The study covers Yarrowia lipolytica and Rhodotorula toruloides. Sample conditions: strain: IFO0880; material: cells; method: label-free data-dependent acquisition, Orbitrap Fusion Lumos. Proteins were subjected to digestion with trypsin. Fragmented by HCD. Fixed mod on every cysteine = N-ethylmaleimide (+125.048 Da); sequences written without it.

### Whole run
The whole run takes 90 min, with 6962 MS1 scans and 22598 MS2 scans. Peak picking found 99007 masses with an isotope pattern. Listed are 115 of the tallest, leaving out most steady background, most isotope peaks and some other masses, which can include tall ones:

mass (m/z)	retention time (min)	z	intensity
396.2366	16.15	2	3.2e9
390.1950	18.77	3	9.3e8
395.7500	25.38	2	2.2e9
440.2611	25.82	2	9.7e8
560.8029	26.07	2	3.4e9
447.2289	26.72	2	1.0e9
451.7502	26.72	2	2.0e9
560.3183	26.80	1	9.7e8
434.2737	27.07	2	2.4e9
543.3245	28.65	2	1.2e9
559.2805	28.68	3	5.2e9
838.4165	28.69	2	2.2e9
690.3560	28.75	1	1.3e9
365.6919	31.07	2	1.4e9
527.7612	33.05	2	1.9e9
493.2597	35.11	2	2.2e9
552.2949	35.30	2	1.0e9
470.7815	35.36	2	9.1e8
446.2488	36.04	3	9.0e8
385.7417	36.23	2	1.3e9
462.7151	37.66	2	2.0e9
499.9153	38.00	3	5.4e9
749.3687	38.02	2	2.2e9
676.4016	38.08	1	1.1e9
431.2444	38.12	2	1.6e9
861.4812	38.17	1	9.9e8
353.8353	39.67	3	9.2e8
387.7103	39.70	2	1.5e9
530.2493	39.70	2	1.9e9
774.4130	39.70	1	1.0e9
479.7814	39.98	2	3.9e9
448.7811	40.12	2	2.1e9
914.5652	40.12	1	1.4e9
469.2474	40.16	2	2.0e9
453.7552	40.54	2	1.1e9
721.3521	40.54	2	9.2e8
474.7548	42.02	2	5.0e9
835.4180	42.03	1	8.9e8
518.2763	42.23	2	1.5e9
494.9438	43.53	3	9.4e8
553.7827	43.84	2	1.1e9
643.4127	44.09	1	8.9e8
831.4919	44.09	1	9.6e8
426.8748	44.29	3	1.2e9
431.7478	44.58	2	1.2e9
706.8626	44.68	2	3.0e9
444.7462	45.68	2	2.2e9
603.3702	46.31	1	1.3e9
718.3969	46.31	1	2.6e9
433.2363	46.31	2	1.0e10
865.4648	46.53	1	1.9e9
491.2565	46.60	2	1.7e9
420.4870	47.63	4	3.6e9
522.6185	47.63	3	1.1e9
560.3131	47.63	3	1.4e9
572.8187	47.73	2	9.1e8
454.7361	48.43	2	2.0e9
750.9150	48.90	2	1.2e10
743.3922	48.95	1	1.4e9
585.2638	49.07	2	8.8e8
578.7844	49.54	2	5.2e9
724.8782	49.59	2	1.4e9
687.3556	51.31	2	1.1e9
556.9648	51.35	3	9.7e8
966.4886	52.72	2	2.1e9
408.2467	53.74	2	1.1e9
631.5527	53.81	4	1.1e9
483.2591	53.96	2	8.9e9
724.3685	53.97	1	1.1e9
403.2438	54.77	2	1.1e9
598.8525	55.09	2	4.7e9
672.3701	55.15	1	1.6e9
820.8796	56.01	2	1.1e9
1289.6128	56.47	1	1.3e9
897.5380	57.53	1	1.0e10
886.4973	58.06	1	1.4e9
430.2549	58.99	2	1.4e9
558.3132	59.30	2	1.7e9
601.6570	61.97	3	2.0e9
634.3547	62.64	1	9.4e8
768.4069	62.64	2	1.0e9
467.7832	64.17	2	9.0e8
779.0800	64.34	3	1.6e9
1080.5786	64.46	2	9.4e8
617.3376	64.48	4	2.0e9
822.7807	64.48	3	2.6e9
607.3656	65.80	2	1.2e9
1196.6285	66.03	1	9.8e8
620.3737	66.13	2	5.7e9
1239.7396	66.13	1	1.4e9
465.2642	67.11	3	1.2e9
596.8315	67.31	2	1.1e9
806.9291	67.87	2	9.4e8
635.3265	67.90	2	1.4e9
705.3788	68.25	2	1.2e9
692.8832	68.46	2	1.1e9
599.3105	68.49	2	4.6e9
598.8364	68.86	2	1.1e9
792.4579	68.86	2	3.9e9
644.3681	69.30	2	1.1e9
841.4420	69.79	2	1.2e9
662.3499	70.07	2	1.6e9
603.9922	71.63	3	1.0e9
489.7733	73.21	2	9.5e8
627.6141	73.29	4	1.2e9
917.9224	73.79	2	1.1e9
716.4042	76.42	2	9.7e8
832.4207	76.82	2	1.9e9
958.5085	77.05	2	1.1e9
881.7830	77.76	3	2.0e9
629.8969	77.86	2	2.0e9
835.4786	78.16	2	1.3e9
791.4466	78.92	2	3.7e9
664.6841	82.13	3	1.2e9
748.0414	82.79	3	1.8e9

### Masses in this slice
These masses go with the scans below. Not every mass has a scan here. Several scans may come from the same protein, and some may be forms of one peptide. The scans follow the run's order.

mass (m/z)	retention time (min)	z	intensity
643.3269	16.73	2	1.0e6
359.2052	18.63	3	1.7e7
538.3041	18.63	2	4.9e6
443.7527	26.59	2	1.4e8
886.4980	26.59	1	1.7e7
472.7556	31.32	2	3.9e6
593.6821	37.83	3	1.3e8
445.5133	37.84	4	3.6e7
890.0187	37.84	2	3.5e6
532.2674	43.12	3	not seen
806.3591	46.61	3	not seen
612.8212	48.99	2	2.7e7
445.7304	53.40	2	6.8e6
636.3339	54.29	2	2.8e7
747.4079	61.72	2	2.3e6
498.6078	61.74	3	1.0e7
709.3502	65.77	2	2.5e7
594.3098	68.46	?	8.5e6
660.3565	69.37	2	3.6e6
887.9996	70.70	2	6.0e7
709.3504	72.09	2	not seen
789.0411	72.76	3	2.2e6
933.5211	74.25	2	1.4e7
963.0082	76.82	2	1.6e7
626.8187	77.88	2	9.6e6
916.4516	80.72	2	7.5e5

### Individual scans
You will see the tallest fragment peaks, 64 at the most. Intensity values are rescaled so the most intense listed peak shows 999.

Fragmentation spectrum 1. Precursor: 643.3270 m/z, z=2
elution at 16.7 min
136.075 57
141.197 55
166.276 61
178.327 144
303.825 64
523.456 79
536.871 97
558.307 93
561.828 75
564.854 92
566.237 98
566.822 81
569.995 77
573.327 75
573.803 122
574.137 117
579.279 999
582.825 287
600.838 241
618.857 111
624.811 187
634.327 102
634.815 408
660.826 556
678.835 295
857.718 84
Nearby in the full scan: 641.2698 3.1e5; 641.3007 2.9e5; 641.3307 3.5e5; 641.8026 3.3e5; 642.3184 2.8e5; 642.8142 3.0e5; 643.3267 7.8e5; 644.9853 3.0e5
Annotated peaks: nothing assigned
Likeliest peptide: no confident match

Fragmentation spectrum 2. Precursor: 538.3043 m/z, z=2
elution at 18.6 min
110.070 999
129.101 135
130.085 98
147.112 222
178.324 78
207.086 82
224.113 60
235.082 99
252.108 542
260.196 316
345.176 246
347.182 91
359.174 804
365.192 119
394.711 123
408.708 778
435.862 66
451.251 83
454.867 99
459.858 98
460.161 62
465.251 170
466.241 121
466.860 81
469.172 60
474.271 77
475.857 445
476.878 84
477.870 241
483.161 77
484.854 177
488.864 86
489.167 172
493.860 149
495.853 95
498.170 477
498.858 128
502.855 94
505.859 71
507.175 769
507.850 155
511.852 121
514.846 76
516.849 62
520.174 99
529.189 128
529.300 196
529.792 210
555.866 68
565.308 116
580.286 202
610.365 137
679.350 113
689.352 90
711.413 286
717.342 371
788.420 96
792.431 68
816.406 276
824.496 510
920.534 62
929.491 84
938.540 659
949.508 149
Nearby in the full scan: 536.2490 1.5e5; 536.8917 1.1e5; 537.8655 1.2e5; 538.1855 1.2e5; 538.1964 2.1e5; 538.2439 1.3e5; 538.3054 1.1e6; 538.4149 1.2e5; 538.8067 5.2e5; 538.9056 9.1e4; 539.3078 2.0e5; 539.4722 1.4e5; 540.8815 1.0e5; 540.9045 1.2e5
Annotated peaks: y1 (147.112), y2 (260.196), y6 (610.365), y7 (711.413), y8 (824.496), y9 (938.540), b2 (252.108), b3 (365.192), b4 (466.241), b6 (580.286), b7 (717.342), b7 2+ (359.174), b8 (816.406), b8 2+ (408.708), b9 (929.491), b9 2+ (465.251), y1-H2O (129.101), y1-NH3 (130.085), y9-H2O (920.534), b2-NH3 (235.082), b3-H2O (347.182), a2 (224.113), p-H2O 2+ (529.300), p-NH3 2+ (529.792), imm. H (110.070)
Likeliest peptide: HNLTGGHVIK (confidence 99%)
From: 1-(5-phosphoribosyl)-5-[(5-phosphoribosylamino)methylideneamino] imidazole-4-carboxamide isomerase (FGENESH: predicted gene_17.61, A0A0K3CRL4)

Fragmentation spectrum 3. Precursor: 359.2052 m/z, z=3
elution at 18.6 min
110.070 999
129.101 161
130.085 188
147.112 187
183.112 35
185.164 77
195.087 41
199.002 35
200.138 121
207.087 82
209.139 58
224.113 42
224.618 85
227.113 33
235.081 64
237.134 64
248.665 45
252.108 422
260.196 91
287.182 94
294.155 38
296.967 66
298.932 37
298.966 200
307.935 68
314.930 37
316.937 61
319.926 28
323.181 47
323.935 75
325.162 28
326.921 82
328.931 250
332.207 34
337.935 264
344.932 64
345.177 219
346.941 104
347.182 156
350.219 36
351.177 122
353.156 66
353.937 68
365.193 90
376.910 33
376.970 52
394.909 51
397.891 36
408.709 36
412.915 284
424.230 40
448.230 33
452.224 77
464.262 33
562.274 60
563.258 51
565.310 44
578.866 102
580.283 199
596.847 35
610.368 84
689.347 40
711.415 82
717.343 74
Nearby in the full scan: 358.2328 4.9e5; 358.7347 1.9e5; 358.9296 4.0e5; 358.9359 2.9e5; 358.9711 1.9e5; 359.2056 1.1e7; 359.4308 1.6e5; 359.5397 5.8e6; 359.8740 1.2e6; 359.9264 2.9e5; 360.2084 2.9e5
Same neutral mass as scan 2, at another charge and at about the same time. Shared peaks include scan 2's b3, b6, b7, b8 2+, y1, y2, y6 and y7.
Annotated peaks: y1 (147.112), y2 (260.196), y4 2+ (248.665), y6 (610.368), y7 (711.415), b2 (252.108), b3 (365.193), b6 (580.283), b7 (717.343), b8 2+ (408.709), y1-H2O (129.101), y1-NH3 (130.085), b2-NH3 (235.081), b3-H2O (347.182), b4-H2O (448.230), b4-H2O 2+ (224.618), b6-H2O (562.274), b6-NH3 (563.258), a2 (224.113), a7 (689.347), internal GH (195.087), internal HV-CO (209.139), internal HV (237.134), internal GHV (294.155), internal HVI (350.219), internal GGHV (351.177), internal TGGH (353.156), imm. H (110.070)
Likeliest peptide: HNLTGGHVIK (confidence 99%)
From: 1-(5-phosphoribosyl)-5-[(5-phosphoribosylamino)methylideneamino] imidazole-4-carboxamide isomerase (FGENESH: predicted gene_17.61, A0A0K3CRL4)

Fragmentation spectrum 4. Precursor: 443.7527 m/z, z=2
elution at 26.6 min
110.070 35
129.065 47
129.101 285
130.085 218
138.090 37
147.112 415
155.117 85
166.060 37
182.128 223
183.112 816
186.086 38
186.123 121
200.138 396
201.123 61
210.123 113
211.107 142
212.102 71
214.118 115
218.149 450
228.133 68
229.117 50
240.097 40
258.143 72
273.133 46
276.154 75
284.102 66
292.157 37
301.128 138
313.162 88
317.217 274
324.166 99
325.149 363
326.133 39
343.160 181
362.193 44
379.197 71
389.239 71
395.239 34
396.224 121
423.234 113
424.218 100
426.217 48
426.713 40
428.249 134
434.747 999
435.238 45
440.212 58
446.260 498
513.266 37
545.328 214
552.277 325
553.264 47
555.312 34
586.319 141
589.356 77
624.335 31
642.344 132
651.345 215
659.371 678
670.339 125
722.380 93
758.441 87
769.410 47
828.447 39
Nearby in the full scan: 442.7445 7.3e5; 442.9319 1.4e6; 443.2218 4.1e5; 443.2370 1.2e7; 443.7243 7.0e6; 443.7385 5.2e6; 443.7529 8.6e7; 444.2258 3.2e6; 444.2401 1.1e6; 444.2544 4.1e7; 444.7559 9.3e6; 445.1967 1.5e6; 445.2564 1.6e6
Annotated peaks: y1 (147.112), y2 (218.149), y3 (317.217), y4 (446.260), y5 (545.328), y6 (659.371), y7 (758.441), b2 (228.133), y1-H2O (129.101), y1-NH3 (130.085), y2-NH3 (201.123), y4-H2O (428.249), y6-NH3 (642.344), b2-H2O (210.123), b2-NH3 (211.107), b3-H2O (324.166), b3-NH3 (325.149), b4-H2O (423.234), b4-NH3 (424.218), b5-H2O (552.277), b5-NH3 (553.264), b6-H2O (651.345), b7-H2O (722.380), a2 (200.138), p-H2O 2+ (434.747), p-NH3 2+ (435.238), internal VN-CO (186.123), internal VN (214.118), internal VE (229.117), internal NVE (343.160)
Likeliest peptide: QVNVEVAK (confidence 90%)

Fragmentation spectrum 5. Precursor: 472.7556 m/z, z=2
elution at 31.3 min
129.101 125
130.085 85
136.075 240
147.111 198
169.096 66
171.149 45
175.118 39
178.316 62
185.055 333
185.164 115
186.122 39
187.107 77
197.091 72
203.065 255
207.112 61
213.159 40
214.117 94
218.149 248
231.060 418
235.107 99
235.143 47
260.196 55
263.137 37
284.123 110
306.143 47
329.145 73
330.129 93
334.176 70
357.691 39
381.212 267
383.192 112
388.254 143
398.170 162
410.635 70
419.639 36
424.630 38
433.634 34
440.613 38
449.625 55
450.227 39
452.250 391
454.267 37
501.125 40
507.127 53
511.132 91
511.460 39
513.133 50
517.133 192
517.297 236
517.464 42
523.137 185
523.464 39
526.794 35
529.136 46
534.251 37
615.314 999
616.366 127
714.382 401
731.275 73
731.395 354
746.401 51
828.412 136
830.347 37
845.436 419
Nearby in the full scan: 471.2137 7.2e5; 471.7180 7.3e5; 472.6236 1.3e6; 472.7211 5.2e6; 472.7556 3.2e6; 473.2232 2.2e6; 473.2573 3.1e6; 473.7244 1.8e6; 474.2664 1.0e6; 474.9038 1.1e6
Annotated peaks: y1 (147.111), y2 (260.196), y4 (388.254), y5 (517.297), y6 (616.366), y7 (731.395), y8 (845.436), b2 (214.117), b3 (329.145), y1-H2O (129.101), y1-NH3 (130.085), y7-NH3 2+ (357.691), y8-NH3 (828.412), b2-NH3 (197.091), a2 (186.122)
Likeliest peptide: VNDVEGALK (confidence 99%)
From: Proteophosphoglycan ppg4 (AAT19DRAFT_16748, A0A2T0A476)
Further peaks fit a co-eluting peptide: DDVYAYAK/2 at m/z 472.72, with y2 (218.149), b2 (231.060), b3 (330.129), y3 (381.212), y4 (452.250), y5 (615.314), y6 (714.382)

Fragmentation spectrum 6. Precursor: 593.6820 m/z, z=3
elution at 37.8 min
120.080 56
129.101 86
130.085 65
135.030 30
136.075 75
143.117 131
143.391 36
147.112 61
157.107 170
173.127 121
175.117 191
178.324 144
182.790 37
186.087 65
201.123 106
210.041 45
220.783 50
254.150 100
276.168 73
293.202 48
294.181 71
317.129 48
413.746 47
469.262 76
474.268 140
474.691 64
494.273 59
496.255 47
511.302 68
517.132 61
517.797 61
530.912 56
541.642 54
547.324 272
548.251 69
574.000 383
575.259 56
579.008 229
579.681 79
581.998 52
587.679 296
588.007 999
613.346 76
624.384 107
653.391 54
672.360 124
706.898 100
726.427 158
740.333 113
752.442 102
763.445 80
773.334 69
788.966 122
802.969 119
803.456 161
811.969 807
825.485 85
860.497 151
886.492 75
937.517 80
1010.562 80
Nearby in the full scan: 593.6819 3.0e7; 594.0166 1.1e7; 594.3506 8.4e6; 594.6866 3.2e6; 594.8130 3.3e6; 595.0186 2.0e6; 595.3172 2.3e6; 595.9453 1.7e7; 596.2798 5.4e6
Annotated peaks: y1 (175.117), y2 (276.168), y4 (474.268), y13 2+ (706.898), y14 2+ (763.445), y15 2+ (811.969), b5 (511.302), b6 (624.384), b7 (752.442), b9 (937.517), b9 2+ (469.262), b12 2+ (653.391), b15 2+ (802.969), y1-H2O (157.107), y5-NH3 (613.346), y6-NH3 (726.427), y7-NH3 (825.485), y9-NH3 (1010.562), y15-NH3 2+ (803.456), b5-NH3 (494.273), p-H2O 3+ (587.679), p-NH3 3+ (588.007), internal SL-CO (173.127), internal QG (186.087), internal SL (201.123)
Likeliest peptide: RPIGSLQGQVLRPTTR (confidence 99%)
From: BY PROTMAP: gi|472586161|gb|EMS23689.1| transcription regulator PAB1642 [Rhodosporidium toruloides NP11] gi|647397753|emb|CDR40989.1| RHTO0S05e10440g1_1 [Rhodosporidium toruloides] (FGENESH: predicted gene_12.294, A0A0K3CMT9)

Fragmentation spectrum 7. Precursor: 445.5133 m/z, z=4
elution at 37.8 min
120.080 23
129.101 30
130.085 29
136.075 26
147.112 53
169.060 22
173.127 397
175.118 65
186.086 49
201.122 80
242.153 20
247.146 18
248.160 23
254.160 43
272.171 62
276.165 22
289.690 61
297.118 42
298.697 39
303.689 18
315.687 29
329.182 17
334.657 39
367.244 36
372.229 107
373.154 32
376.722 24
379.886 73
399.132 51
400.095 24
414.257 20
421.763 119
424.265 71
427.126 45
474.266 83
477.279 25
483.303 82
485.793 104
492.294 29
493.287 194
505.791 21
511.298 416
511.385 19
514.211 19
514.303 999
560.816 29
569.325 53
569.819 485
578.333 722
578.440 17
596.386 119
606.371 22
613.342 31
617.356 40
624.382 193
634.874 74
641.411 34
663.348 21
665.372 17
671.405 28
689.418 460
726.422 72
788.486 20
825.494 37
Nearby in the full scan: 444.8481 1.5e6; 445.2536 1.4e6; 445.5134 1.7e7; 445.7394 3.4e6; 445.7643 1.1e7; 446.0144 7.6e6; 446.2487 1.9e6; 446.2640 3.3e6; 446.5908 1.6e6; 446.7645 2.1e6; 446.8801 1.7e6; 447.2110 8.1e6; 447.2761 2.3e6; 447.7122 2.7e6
The same neutral mass as scan 6, at another charge and at about the same time. Shared peaks include that scan's b5, b6, y1, y2 and y4.
Annotated peaks: y1 (175.118), y2 (276.165), y4 (474.266), y5 2+ (315.687), y6 2+ (372.229), y7 2+ (421.763), y8 2+ (485.793), y9 2+ (514.303), y10 2+ (578.333), y11 2+ (634.874), b2 (254.160), b3 (367.244), b4 (424.265), b5 (511.298), b6 (624.382), b7 2+ (376.722), y5-NH3 (613.342), y6-NH3 (726.422), y7-NH3 (825.494), y8-NH3 2+ (477.279), y9-NH3 2+ (505.791), y10-H2O 2+ (569.325), y10-NH3 2+ (569.819), b5-H2O (493.287), b5-H2O 2+ (247.146), b6-H2O (606.371), b6-H2O 2+ (303.689), a5 (483.303), a6 (596.386), internal SL-CO (173.127), internal QG (186.086), internal SL (201.122), internal SLQ (329.182)
Likeliest peptide: RPIGSLQGQVLRPTTR (confidence 99%)
From: BY PROTMAP: gi|472586161|gb|EMS23689.1| transcription regulator PAB1642 [Rhodosporidium toruloides NP11] gi|647397753|emb|CDR40989.1| RHTO0S05e10440g1_1 [Rhodosporidium toruloides] (FGENESH: predicted gene_12.294, A0A0K3CMT9)

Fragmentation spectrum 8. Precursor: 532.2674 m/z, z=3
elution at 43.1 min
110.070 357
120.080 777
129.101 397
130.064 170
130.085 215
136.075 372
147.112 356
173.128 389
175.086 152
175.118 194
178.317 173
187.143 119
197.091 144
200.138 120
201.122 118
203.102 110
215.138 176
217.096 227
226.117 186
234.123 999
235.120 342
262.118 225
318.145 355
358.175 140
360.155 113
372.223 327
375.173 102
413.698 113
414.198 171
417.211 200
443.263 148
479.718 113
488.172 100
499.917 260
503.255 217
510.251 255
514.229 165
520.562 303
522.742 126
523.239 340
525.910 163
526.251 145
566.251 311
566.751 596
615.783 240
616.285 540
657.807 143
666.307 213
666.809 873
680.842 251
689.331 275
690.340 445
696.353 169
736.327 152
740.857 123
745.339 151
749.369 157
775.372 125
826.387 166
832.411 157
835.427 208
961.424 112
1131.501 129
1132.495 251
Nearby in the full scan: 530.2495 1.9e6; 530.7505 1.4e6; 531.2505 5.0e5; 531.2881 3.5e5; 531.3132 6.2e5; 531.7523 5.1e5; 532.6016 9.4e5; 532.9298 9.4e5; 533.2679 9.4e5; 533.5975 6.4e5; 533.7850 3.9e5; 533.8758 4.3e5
Annotated peaks: nothing assigned
Likeliest peptide: unknown

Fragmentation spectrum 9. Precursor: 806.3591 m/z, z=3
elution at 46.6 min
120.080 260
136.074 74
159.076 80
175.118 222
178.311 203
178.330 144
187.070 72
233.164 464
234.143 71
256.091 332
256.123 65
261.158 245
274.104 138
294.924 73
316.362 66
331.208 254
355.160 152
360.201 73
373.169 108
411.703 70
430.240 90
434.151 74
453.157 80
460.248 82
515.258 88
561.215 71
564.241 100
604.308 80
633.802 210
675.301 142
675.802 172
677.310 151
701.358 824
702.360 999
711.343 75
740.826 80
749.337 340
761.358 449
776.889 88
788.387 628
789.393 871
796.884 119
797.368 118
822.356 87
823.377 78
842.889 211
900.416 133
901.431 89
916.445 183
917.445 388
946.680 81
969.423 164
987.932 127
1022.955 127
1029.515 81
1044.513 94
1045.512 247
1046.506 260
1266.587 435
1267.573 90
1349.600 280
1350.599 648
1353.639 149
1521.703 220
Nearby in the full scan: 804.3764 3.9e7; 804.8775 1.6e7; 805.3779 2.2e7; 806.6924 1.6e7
Annotated peaks: y1 (175.118), y4 (430.240), y8 (969.423), y11 (1266.587), y11 2+ (633.802), y12 (1353.639), y12 2+ (677.310), y14 (1521.703), y14 2+ (761.358), y15 2+ (842.889), y16 2+ (900.416), y19 2+ (1022.955), b2 (187.070), b3 (274.104), b4 (373.169), b14 (1349.600), b3-H2O (256.091), b4-H2O (355.160), a2 (159.076), imm. Y (136.074)
Likeliest peptide: DASVASSDYPASPTVCSSHAPSR (confidence 99%)
From: Glutamate--cysteine ligase (FGENESH: predicted gene_2.91, A0A0K3CD10)

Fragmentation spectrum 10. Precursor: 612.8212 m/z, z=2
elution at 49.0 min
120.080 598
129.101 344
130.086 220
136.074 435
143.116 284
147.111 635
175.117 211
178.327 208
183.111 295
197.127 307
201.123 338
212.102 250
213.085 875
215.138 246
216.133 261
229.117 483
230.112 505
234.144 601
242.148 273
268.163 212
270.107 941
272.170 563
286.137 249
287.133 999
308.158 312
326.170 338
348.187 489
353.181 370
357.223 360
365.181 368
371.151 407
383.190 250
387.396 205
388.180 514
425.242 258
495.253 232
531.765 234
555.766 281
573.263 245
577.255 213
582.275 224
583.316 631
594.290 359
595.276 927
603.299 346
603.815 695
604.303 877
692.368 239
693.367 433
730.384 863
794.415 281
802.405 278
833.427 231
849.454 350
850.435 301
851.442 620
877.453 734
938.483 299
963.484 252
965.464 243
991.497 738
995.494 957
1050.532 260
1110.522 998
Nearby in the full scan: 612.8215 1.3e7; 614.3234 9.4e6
Annotated peaks: y1 (147.111), y2 (234.144), y3 (348.187), y4 (495.253), b3 (357.223), b5 (583.316), b6 (730.384), b7 (877.453), b8 (991.497), y1-H2O (129.101), y1-NH3 (130.086), y2-H2O (216.133), y8-H2O (963.484), a7 (849.454), p-H2O 2+ (603.815), p-NH3 2+ (604.303), imm. F (120.080)
Likeliest peptide: RSLPEFFNSK (confidence 99%)
From: Smarcc1 protein (FGENESH: predicted gene_6.185, A0A0K3CFQ6)

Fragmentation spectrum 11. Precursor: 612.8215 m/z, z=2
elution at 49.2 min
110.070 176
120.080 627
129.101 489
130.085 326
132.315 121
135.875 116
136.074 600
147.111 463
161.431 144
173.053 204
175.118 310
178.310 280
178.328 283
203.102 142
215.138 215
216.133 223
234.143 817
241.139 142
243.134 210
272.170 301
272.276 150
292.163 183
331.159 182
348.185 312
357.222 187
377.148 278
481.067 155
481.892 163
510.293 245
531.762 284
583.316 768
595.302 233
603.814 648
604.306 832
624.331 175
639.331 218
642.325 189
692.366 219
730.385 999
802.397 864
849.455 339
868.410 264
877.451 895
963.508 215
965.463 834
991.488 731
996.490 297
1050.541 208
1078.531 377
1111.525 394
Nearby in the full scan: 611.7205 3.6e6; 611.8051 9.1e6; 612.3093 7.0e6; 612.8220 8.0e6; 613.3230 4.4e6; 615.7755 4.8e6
Same precursor as scan 10 and at about the same time. Recurring here: scan 10's b3, b5, b6, b7, b8, y1, y2 and y3.
Annotated peaks: y1 (147.111), y2 (234.143), y3 (348.185), y5 (642.325), y7 (868.410), b3 (357.222), b5 (583.316), b5 2+ (292.163), b6 (730.385), b7 (877.451), b8 (991.488), b9 (1078.531), y1-H2O (129.101), y1-NH3 (130.085), y2-H2O (216.133), y3-NH3 (331.159), y8-H2O (963.508), y9-H2O (1050.541), a7 (849.455), p-H2O 2+ (603.814), p-NH3 2+ (604.306), imm. F (120.080)
Likeliest peptide: RSLPEFFNSK (confidence 99%)
From: Smarcc1 protein (FGENESH: predicted gene_6.185, A0A0K3CFQ6)

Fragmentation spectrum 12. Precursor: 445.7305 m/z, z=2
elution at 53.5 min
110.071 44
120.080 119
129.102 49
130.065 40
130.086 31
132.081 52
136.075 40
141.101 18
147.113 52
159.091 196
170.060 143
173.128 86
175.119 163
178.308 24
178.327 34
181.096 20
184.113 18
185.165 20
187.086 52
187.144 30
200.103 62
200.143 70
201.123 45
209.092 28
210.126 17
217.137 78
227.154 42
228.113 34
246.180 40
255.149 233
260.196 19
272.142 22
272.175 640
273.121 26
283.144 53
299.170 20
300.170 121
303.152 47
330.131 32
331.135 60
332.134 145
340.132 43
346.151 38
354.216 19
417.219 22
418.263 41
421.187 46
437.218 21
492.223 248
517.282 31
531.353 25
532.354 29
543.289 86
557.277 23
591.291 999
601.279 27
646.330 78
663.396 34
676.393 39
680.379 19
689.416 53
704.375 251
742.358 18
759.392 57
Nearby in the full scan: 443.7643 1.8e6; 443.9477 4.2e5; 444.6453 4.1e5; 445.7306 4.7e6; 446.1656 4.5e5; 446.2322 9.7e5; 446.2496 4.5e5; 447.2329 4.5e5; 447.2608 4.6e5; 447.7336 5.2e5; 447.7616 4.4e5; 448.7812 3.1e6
Annotated peaks: y1 (175.119), y3 (421.187), y4 (492.223), y5 (591.291), y6 (704.375), b2 (300.170), y2-NH3 (273.121), a2 (272.175), p-NH3 2+ (437.218), imm. W (159.091)
Likeliest peptide: WIVAMDR (confidence 90%)
From: 1-(5-phosphoribosyl)-5-[(5-phosphoribosylamino)methylideneamino] imidazole-4-carboxamide isomerase (FGENESH: predicted gene_17.61, A0A0K3CRL4)

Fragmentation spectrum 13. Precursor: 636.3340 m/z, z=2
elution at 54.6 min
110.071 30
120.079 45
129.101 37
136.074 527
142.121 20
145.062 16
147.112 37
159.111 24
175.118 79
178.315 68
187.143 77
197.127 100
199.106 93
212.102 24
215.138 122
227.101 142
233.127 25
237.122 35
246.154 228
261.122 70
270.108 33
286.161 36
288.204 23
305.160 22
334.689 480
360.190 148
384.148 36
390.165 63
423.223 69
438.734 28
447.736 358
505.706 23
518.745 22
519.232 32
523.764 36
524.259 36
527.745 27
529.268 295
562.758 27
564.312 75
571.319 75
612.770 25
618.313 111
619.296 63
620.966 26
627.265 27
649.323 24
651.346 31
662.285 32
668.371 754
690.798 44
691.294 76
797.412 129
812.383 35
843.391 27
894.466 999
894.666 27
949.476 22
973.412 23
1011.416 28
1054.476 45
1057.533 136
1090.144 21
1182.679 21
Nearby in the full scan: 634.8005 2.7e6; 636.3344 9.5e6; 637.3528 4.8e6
Annotated peaks: y1 (175.118), y2 (246.154), y5 (571.319), y5 2+ (286.161), y6 (668.371), y6 2+ (334.689), y7 (797.412), y8 (894.466), y8 2+ (447.736), y9 (1057.533), y9 2+ (529.268), b2 (215.138), y6-NH3 (651.346), y8-H2O 2+ (438.734), b2-H2O (197.127), b3-H2O (360.190), a2 (187.143), internal PE-CO (199.106), internal PE (227.101), internal YP-CO (233.127), internal YP (261.122), internal YPE (390.165), internal PPID (423.223), imm. Y (136.074)
Likeliest peptide: LTYPEPPIDAR (confidence 99%)
From: alpha-1,2-Mannosidase (AAT19DRAFT_8932, A0A2T0AIP5)

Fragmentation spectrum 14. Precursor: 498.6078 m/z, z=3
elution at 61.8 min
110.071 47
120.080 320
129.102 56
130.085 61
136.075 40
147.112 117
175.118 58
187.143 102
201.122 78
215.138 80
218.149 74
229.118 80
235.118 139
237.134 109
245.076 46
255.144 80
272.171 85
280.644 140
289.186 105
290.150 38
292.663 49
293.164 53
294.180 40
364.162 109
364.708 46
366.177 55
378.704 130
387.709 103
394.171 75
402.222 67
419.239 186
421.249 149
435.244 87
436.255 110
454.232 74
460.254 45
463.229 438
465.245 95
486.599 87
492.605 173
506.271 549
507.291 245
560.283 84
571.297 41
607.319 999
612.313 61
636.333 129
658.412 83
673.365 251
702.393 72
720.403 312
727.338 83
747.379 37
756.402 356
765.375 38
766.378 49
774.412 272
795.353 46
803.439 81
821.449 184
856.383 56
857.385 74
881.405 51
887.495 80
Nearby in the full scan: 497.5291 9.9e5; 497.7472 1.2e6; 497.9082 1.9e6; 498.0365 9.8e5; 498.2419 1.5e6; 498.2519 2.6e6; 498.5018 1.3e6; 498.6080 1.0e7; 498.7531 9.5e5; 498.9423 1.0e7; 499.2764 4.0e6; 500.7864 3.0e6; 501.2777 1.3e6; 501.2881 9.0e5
Annotated peaks: y1 (175.118), y2 (272.171), y3 (419.239), y4 (506.271), y5 (607.319), y6 (720.403), y7 (821.449), b2 (235.118), b3 (364.162), b4 (463.229), b5 (560.283), b5 2+ (280.644), b6 (673.365), b7 (774.412), b7 2+ (387.709), b8 (887.495), y2-NH3 (255.144), y6-H2O (702.393), y7-H2O (803.439), y7-H2O 2+ (402.222), y9-H2O 2+ (507.291), b7-H2O (756.402), b7-H2O 2+ (378.704), b8-H2O 2+ (435.244), p-H2O 3+ (492.605), internal LT-CO (187.143), internal EV-CO (201.122), internal LT (215.138), internal EV (229.118), internal HEV (366.177), imm. H (110.071), imm. F (120.080)
Likeliest peptide: PHEVPLTLTSFPR (confidence 99%)
From: Glutamate--cysteine ligase (FGENESH: predicted gene_2.91, A0A0K3CD10)

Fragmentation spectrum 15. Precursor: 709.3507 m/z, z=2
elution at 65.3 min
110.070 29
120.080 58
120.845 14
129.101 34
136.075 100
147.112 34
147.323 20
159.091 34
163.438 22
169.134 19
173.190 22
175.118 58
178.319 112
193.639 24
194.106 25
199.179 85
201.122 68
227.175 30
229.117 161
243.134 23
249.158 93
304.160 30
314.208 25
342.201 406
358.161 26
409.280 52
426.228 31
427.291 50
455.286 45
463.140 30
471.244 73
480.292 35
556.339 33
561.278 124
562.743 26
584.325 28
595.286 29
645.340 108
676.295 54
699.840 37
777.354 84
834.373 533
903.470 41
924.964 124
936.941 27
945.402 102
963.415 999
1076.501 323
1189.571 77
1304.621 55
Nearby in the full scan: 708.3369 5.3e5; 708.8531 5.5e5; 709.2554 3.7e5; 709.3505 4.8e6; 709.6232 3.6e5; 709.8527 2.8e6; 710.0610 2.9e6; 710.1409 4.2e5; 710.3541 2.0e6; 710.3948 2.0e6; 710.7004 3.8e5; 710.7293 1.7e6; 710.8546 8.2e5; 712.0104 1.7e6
Annotated peaks: y1 (175.118), y2 (304.160), y4 (561.278), y5 (676.295), y6 (777.354), y7 (834.373), y8 (963.415), y9 (1076.501), y10 (1189.571), y10 2+ (595.286), y11 (1304.621), b2 (229.117), b3 (342.201), b4 (455.286), b5 (584.325), y8-H2O (945.402), a2 (201.122), a3 (314.208), a4 (427.291), internal LI-CO (199.179), internal LI (227.175), internal IE (243.134), internal DLIE (471.244), imm. W (159.091)
Likeliest peptide: LDLIEGTDAWER (confidence 99%)
From: BY PROTMAP: gi|472586161|gb|EMS23689.1| transcription regulator PAB1642 [Rhodosporidium toruloides NP11] gi|647397753|emb|CDR40989.1| RHTO0S05e10440g1_1 [Rhodosporidium toruloides] (FGENESH: predicted gene_12.294, A0A0K3CMT9)

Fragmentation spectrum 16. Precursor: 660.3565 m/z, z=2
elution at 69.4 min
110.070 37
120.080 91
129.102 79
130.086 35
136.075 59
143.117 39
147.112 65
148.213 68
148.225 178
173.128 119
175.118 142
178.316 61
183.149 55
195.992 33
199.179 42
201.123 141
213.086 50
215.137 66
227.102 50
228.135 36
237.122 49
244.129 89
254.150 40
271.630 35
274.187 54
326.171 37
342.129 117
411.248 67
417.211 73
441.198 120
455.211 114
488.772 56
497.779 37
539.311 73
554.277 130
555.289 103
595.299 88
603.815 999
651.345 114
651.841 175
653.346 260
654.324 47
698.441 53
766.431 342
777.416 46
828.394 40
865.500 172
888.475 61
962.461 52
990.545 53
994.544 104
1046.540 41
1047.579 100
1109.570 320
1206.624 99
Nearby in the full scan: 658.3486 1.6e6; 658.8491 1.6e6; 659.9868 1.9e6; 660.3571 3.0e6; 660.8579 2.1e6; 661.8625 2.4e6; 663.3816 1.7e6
Annotated peaks: y1 (175.118), y2 (274.187), y3 (411.248), y4 (539.311), y5 (653.346), y6 (766.431), y7 (865.500), y8 (994.544), y8 2+ (497.779), y9 (1109.570), y9 2+ (555.289), y10 (1206.624), y10 2+ (603.815), b3 (326.171), b4 (455.211), b5 (554.277), b9 (1046.540), y8-H2O 2+ (488.772), y10-NH3 2+ (595.299), a2 (183.149), p-H2O 2+ (651.345), p-NH3 2+ (651.841), internal PD (213.086), internal IN (228.135), internal PDE (342.129), internal PDEV (441.198), imm. H (110.070)
Likeliest peptide: LPDEVINQHVR (confidence 99%)
From: Glutamate--cysteine ligase (FGENESH: predicted gene_2.91, A0A0K3CD10)

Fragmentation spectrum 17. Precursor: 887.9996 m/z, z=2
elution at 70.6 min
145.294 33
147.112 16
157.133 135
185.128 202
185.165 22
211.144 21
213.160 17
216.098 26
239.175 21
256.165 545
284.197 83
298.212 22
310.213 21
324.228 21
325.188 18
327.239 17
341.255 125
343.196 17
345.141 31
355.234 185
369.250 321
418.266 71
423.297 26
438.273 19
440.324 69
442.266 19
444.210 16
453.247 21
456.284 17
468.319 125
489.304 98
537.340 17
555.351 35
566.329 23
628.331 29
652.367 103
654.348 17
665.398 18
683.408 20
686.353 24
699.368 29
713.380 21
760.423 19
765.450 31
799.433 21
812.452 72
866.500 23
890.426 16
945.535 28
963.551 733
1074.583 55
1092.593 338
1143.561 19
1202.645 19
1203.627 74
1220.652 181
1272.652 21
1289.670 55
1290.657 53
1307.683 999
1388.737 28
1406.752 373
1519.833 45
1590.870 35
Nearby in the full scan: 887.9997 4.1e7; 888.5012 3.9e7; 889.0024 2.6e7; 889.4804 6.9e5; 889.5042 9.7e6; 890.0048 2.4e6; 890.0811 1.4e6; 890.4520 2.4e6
Annotated peaks: y1 (147.112), y4 (418.266), y5 (489.304), y6 (652.367), y7 (765.450), y8 (866.500), y9 (963.551), y10 (1092.593), y11 (1220.652), y12 (1307.683), y12 2+ (654.348), y13 (1406.752), y14 (1519.833), y14 2+ (760.423), y15 (1590.870), b2 (185.128), b3 (256.165), b4 (369.250), b5 (468.319), b6 (555.351), b7 (683.408), b8 (812.452), y9-H2O (945.535), y10-H2O (1074.583), y11-H2O (1202.645), y11-NH3 (1203.627), y12-H2O (1289.670), y12-NH3 (1290.657), y13-H2O (1388.737), b6-H2O (537.340), b7-H2O (665.398), a2 (157.133), a4 (341.255), a5 (440.324), internal LV-CO (185.165), internal LV (213.160), internal SQ (216.098), internal ALV (284.197), internal IAL (298.212), internal AGTI (343.196), internal SQE (345.141), internal VSQE (444.210)
Likeliest peptide: AIALVSQEPTLYAGTIK (confidence 99%)
From: BY PROTMAP: gi|472584894|gb|EMS22469.1| ATP-binding cassette, subfamily B (MDR/TAP), member 1 [Rhodosporidium toruloides NP11] gi|647400971|emb|CDR46869.1| RHTO0S13e02740g1_1 [Rhodosporidium torulo... (FGENESH: predicted gene_18.8, A0A0K3CVY7)

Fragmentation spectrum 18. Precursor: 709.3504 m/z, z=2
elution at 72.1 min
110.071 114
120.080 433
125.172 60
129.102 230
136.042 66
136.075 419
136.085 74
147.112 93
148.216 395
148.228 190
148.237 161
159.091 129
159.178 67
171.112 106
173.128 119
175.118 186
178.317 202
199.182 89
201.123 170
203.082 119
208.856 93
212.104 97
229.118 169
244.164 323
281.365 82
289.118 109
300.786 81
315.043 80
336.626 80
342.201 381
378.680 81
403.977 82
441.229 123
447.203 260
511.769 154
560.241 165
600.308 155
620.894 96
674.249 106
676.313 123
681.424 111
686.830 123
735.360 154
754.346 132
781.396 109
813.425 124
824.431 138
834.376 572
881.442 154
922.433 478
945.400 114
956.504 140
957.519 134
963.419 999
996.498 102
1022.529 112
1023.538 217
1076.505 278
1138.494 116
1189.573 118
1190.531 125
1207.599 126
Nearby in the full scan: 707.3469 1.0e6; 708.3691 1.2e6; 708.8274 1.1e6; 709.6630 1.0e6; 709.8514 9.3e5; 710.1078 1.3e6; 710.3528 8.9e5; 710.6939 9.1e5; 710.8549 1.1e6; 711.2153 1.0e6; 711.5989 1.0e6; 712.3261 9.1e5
Same precursor as scan 15, but 7 min later. Shared peaks include scan 15's b2, b3, y1, y7, y8, y9 and y10.
Annotated peaks: y1 (175.118), y5 (676.313), y7 (834.376), y8 (963.419), y9 (1076.505), y10 (1189.573), b2 (229.118), b3 (342.201), y8-H2O (945.400), a2 (201.123), imm. W (159.091)
Likeliest peptide: LDLIEGTDAWER (confidence 99%)
From: BY PROTMAP: gi|472586161|gb|EMS23689.1| transcription regulator PAB1642 [Rhodosporidium toruloides NP11] gi|647397753|emb|CDR40989.1| RHTO0S05e10440g1_1 [Rhodosporidium toruloides] (FGENESH: predicted gene_12.294, A0A0K3CMT9)

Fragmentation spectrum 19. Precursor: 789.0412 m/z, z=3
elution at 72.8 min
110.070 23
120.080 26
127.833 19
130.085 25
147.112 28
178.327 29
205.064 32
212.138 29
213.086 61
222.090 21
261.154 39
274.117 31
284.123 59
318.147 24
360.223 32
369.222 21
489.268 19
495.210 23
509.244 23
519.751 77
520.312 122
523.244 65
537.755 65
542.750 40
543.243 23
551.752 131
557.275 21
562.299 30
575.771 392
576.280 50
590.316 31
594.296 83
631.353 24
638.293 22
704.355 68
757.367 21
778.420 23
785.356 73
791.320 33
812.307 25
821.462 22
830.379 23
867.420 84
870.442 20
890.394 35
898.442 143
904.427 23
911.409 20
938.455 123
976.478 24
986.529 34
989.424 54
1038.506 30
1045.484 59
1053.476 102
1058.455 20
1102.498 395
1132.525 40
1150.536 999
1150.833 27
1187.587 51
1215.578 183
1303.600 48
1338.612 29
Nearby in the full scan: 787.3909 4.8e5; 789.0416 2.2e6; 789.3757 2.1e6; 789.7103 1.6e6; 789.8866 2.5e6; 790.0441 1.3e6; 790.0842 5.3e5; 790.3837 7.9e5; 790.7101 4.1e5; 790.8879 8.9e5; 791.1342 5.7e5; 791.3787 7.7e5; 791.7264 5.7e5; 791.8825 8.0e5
Annotated peaks: y1 (147.112), y3 (261.154), y4 (360.223), y5 (489.268), y6 (590.316), y7 (704.355), y8 (867.420), y9 (938.455), y10 (1053.476), y11 (1150.536), y11 2+ (575.771), b6 (638.293), b7 (785.356), b8 (898.442), b9 (1045.484), b9 2+ (523.244), b10 (1102.498), b10 2+ (551.752), b11 (1215.578), y1-NH3 (130.085), y11-H2O (1132.525), y13-NH3 (1303.600), b10-H2O 2+ (542.750), b10-NH3 2+ (543.243), a8 (870.442), a11 (1187.587), internal M(+15.99)G (205.064), internal PD (213.086), internal PDA (284.123), internal IM(+15.99)G (318.147), imm. H (110.070), imm. F (120.080)
Likeliest peptide: SANIHDFIM(+15.99)GLPDAYNTEVGGK (confidence 99%)
From: BY PROTMAP: gi|472584894|gb|EMS22469.1| ATP-binding cassette, subfamily B (MDR/TAP), member 1 [Rhodosporidium toruloides NP11] gi|647400971|emb|CDR46869.1| RHTO0S13e02740g1_1 [Rhodosporidium torulo... (FGENESH: predicted gene_18.8, A0A0K3CVY7)

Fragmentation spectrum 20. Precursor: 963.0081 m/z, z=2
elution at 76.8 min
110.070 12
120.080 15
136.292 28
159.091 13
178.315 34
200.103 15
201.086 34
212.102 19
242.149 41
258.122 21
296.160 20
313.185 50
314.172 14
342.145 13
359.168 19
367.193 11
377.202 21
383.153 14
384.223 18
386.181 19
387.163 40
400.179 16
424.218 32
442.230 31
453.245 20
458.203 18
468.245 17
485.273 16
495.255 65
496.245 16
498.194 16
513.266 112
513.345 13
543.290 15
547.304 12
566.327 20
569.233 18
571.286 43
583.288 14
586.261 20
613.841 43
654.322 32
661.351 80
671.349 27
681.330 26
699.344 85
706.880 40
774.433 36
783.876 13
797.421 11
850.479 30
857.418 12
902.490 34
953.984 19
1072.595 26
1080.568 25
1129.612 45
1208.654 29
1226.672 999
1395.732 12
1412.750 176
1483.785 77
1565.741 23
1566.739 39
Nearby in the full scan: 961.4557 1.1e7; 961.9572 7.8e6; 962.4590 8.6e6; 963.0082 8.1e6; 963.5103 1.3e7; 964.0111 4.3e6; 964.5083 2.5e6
Annotated peaks: y3 (377.202), y5 (547.304), y7 (661.351), y8 (774.433), y9 (902.490), y11 (1072.595), y12 (1129.612), y13 (1226.672), y13 2+ (613.841), y14 (1412.750), y14 2+ (706.880), y15 (1483.785), b2 (201.086), b3 (314.172), b4 (442.230), b5 (513.266), b6 (699.344), y13-H2O (1208.654), y14-NH3 (1395.732), y16-H2O 2+ (797.421), b3-H2O (296.160), b4-H2O (424.218), b5-H2O (495.255), b6-H2O (681.330), a5 (485.273), a6 (671.349), internal QA (200.103), internal PGG (212.102), internal LQ (242.149), internal AW (258.122), internal ALQ (313.185), internal ALQA (384.223), internal QAW (386.181), internal PGGLQ (453.245), internal PGGLQI (566.327), imm. W (159.091)
Likeliest peptide: EALQAWPGGLQIGGGITEK (confidence 99%)
From: 1-(5-phosphoribosyl)-5-[(5-phosphoribosylamino)methylideneamino] imidazole-4-carboxamide isomerase (FGENESH: predicted gene_17.61, A0A0K3CRL4)

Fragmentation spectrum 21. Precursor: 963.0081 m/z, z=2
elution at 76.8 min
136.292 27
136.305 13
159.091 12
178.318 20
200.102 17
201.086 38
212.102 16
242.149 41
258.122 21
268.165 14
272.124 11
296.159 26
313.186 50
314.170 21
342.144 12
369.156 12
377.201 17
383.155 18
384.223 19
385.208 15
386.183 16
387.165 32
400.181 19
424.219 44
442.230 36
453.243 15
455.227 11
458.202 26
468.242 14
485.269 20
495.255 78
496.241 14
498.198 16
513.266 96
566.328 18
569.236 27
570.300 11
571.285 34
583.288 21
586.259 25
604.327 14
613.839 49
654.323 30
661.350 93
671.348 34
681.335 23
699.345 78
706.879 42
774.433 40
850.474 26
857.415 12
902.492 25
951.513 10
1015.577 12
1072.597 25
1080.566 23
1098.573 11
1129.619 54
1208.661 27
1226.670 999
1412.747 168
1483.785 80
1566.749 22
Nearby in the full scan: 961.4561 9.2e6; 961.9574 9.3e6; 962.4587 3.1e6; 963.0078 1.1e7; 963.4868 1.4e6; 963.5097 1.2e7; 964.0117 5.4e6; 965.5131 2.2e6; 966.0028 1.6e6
Same precursor as scan 20 and at about the same time. Recurring here: scan 20's y9, y11, y12, y13, y13 2+, y14, y14 2+ and y15.
Annotated peaks: y3 (377.201), y6 (604.327), y7 (661.350), y8 (774.433), y9 (902.492), y10 (1015.577), y11 (1072.597), y12 (1129.619), y13 (1226.670), y13 2+ (613.839), y14 (1412.747), y14 2+ (706.879), y15 (1483.785), b2 (201.086), b3 (314.170), b4 (442.230), b5 (513.266), b6 (699.345), y13-H2O (1208.661), b3-H2O (296.159), b4-H2O (424.219), b5-H2O (495.255), b5-NH3 (496.241), b6-H2O (681.335), a5 (485.269), a6 (671.348), internal QA (200.102), internal PGG (212.102), internal LQ (242.149), internal AW (258.122), internal ALQ (313.186), internal ALQA (384.223), internal QAW (386.183), internal PGGLQ (453.243), internal PGGLQI (566.328), imm. W (159.091)
Likeliest peptide: EALQAWPGGLQIGGGITEK (confidence 99%)
From: 1-(5-phosphoribosyl)-5-[(5-phosphoribosylamino)methylideneamino] imidazole-4-carboxamide isomerase (FGENESH: predicted gene_17.61, A0A0K3CRL4)

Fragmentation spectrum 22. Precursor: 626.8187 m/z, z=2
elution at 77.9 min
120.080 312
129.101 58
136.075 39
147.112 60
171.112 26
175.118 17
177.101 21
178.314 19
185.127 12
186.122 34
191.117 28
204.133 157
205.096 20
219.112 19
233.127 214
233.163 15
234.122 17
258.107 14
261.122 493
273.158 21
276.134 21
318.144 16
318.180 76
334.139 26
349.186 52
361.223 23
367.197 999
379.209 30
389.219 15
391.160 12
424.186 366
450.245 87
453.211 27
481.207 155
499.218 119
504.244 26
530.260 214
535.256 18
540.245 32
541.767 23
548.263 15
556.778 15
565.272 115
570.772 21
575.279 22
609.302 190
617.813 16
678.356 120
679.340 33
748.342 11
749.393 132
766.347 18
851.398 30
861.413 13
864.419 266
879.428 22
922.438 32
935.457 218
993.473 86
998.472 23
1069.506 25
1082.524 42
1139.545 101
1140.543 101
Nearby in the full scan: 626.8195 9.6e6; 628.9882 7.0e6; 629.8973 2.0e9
Annotated peaks: y1 (175.118), y3 (379.209), y4 (450.245), y5 (565.272), y6 (678.356), y7 (749.393), y8 (864.419), y9 (935.457), y10 (1082.524), y10 2+ (541.767), y11 (1139.545), b2 (171.112), b3 (318.180), b4 (389.219), b5 (504.244), b6 (575.279), a4 (361.223), p-H2O 2+ (617.813), internal ADA (258.107), internal GFA (276.134), internal FAD (334.139), internal GFAD (391.160), imm. F (120.080), y11 iso1 (1140.543)
Likeliest peptide: LGFADALDAGFR (confidence 99%)
From: Proteophosphoglycan ppg4 (AAT19DRAFT_16748, A0A2T0A476)

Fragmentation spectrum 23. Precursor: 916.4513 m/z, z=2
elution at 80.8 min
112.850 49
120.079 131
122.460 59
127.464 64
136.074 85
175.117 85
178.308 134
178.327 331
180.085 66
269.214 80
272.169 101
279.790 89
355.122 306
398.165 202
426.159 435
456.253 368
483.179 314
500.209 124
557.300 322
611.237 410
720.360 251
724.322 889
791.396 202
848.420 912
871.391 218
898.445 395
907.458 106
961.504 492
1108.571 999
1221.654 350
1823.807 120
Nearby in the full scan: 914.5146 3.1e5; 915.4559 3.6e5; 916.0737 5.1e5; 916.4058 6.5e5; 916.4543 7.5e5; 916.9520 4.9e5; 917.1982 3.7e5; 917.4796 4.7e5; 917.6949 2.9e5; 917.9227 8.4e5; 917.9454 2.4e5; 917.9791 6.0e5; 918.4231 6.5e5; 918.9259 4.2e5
Annotated peaks: y1 (175.117), y2 (272.169), y4 (456.253), y5 (557.300), y6 (720.360), y7 (791.396), y8 (848.420), y9 (961.504), y10 (1108.571), y11 (1221.654), b3 (355.122), b4 (426.159), b5 (483.179), b6 (611.237), b7 (724.322), b8 (871.391), a4 (398.165), imm. F (120.079), imm. Y (136.074)
Likeliest peptide: (-17.03)-QENAGQLFLGAYTPSPR (confidence 99%)
From: BY PROTMAP: gi|472584259|gb|EMS21865.1| arylalkylamine N-acetyltransferase [Rhodosporidium toruloides NP11] gi|647394415|emb|CDR35644.1| RHTO0S01e03950g1_1 [Rhodosporidium toruloides] (FGENESH: predicted gene_10.183, A0A0K3CM13)

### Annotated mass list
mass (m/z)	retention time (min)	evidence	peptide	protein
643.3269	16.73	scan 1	no label	-
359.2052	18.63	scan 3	HNLTGGHVIK	1-(5-phosphoribosyl)-5-[(5-phosphoribosylamino)methylideneamino] imidazole-4-carboxamide isomerase (A0A0K3CRL4)
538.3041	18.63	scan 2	HNLTGGHVIK	1-(5-phosphoribosyl)-5-[(5-phosphoribosylamino)methylideneamino] imidazole-4-carboxamide isomerase (A0A0K3CRL4)
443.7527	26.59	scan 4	QVNVEVAK	-
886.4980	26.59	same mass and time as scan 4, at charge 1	QVNVEVAK	-
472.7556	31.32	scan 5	VNDVEGALK	Proteophosphoglycan ppg4 (A0A2T0A476)
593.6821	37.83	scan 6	RPIGSLQGQVLRPTTR	BY PROTMAP: gi|472586161|gb|EMS23689.1| transcription regulator PAB1642 [Rhodosporidium toruloides NP11] gi|647397753|emb|CDR40989.1| RHTO0S05e10440g1_1 [Rhodosporidium toruloides] (A0A0K3CMT9)
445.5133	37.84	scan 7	RPIGSLQGQVLRPTTR	BY PROTMAP: gi|472586161|gb|EMS23689.1| transcription regulator PAB1642 [Rhodosporidium toruloides NP11] gi|647397753|emb|CDR40989.1| RHTO0S05e10440g1_1 [Rhodosporidium toruloides] (A0A0K3CMT9)
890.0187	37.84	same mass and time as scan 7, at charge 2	RPIGSLQGQVLRPTTR	BY PROTMAP: gi|472586161|gb|EMS23689.1| transcription regulator PAB1642 [Rhodosporidium toruloides NP11] gi|647397753|emb|CDR40989.1| RHTO0S05e10440g1_1 [Rhodosporidium toruloides] (A0A0K3CMT9)
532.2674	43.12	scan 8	no label	-
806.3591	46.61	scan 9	DASVASSDYPASPTVCSSHAPSR	Glutamate--cysteine ligase (A0A0K3CD10)
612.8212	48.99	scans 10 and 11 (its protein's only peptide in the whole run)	RSLPEFFNSK	Smarcc1 protein (A0A0K3CFQ6) (rests on one peptide)
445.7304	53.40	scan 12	WIVAMDR	1-(5-phosphoribosyl)-5-[(5-phosphoribosylamino)methylideneamino] imidazole-4-carboxamide isomerase (A0A0K3CRL4)
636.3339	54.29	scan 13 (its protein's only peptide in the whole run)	LTYPEPPIDAR	alpha-1,2-Mannosidase (A0A2T0AIP5) (rests on one peptide)
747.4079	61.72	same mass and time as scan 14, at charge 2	PHEVPLTLTSFPR	Glutamate--cysteine ligase (A0A0K3CD10)
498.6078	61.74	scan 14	PHEVPLTLTSFPR	Glutamate--cysteine ligase (A0A0K3CD10)
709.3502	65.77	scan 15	LDLIEGTDAWER	BY PROTMAP: gi|472586161|gb|EMS23689.1| transcription regulator PAB1642 [Rhodosporidium toruloides NP11] gi|647397753|emb|CDR40989.1| RHTO0S05e10440g1_1 [Rhodosporidium toruloides] (A0A0K3CMT9)
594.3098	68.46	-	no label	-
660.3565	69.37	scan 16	LPDEVINQHVR	Glutamate--cysteine ligase (A0A0K3CD10)
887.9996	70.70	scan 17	AIALVSQEPTLYAGTIK	BY PROTMAP: gi|472584894|gb|EMS22469.1| ATP-binding cassette, subfamily B (MDR/TAP), member 1 [Rhodosporidium toruloides NP11] gi|647400971|emb|CDR46869.1| RHTO0S13e02740g1_1 [Rhodosporidium torulo... (A0A0K3CVY7)
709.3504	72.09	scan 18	LDLIEGTDAWER	BY PROTMAP: gi|472586161|gb|EMS23689.1| transcription regulator PAB1642 [Rhodosporidium toruloides NP11] gi|647397753|emb|CDR40989.1| RHTO0S05e10440g1_1 [Rhodosporidium toruloides] (A0A0K3CMT9)
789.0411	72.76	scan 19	SANIHDFIM(+15.99)GLPDAYNTEVGGK	BY PROTMAP: gi|472584894|gb|EMS22469.1| ATP-binding cassette, subfamily B (MDR/TAP), member 1 [Rhodosporidium toruloides NP11] gi|647400971|emb|CDR46869.1| RHTO0S13e02740g1_1 [Rhodosporidium torulo... (A0A0K3CVY7)
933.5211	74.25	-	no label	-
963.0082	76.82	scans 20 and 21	EALQAWPGGLQIGGGITEK	1-(5-phosphoribosyl)-5-[(5-phosphoribosylamino)methylideneamino] imidazole-4-carboxamide isomerase (A0A0K3CRL4)
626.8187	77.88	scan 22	LGFADALDAGFR	Proteophosphoglycan ppg4 (A0A2T0A476)
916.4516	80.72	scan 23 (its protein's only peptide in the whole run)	(-17.03)-QENAGQLFLGAYTPSPR	BY PROTMAP: gi|472584259|gb|EMS21865.1| arylalkylamine N-acetyltransferase [Rhodosporidium toruloides NP11] gi|647394415|emb|CDR35644.1| RHTO0S01e03950g1_1 [Rhodosporidium toruloides] (A0A0K3CM13) (rests on one peptide)

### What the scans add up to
- Scans 2, 3, 12, 20 and 21: 3 peptides of 1-(5-phosphoribosyl)-5-[(5-phosphoribosylamino)methylideneamino] imidazole-4-carboxamide isomerase (FGENESH: predicted gene_17.61, A0A0K3CRL4). These scans cover residues 49-58, 69-87 and 142-148 of its 256 residues.
- Scans 5 and 22: 2 peptides of Proteophosphoglycan ppg4 (AAT19DRAFT_16748, A0A2T0A476). These scans cover residues 829-837 and 1448-1459 of its 1576 residues.
- Scans 6, 7, 15 and 18: 2 peptides of BY PROTMAP: gi|472586161|gb|EMS23689.1| transcription regulator PAB1642 [Rhodosporidium toruloides NP11] gi|647397753|emb|CDR40989.1| RHTO0S05e10440g1_1 [Rhodosporidium toruloides] (FGENESH: predicted gene_12.294, A0A0K3CMT9). These scans cover residues 117-132 and 221-232 of its 301 residues.
- Scans 9, 14 and 16: 3 peptides of Glutamate--cysteine ligase (FGENESH: predicted gene_2.91, A0A0K3CD10). These scans cover residues 156-168, 192-202 and 568-590 of its 784 residues.
- Scans 17 and 19: 2 peptides of BY PROTMAP: gi|472584894|gb|EMS22469.1| ATP-binding cassette, subfamily B (MDR/TAP), member 1 [Rhodosporidium toruloides NP11] gi|647400971|emb|CDR46869.1| RHTO0S13e02740g1_1 [Rhodosporidium torulo... (FGENESH: predicted gene_18.8, A0A0K3CVY7). These scans cover residues 1312-1328 and 1353-1374 of its 1482 residues.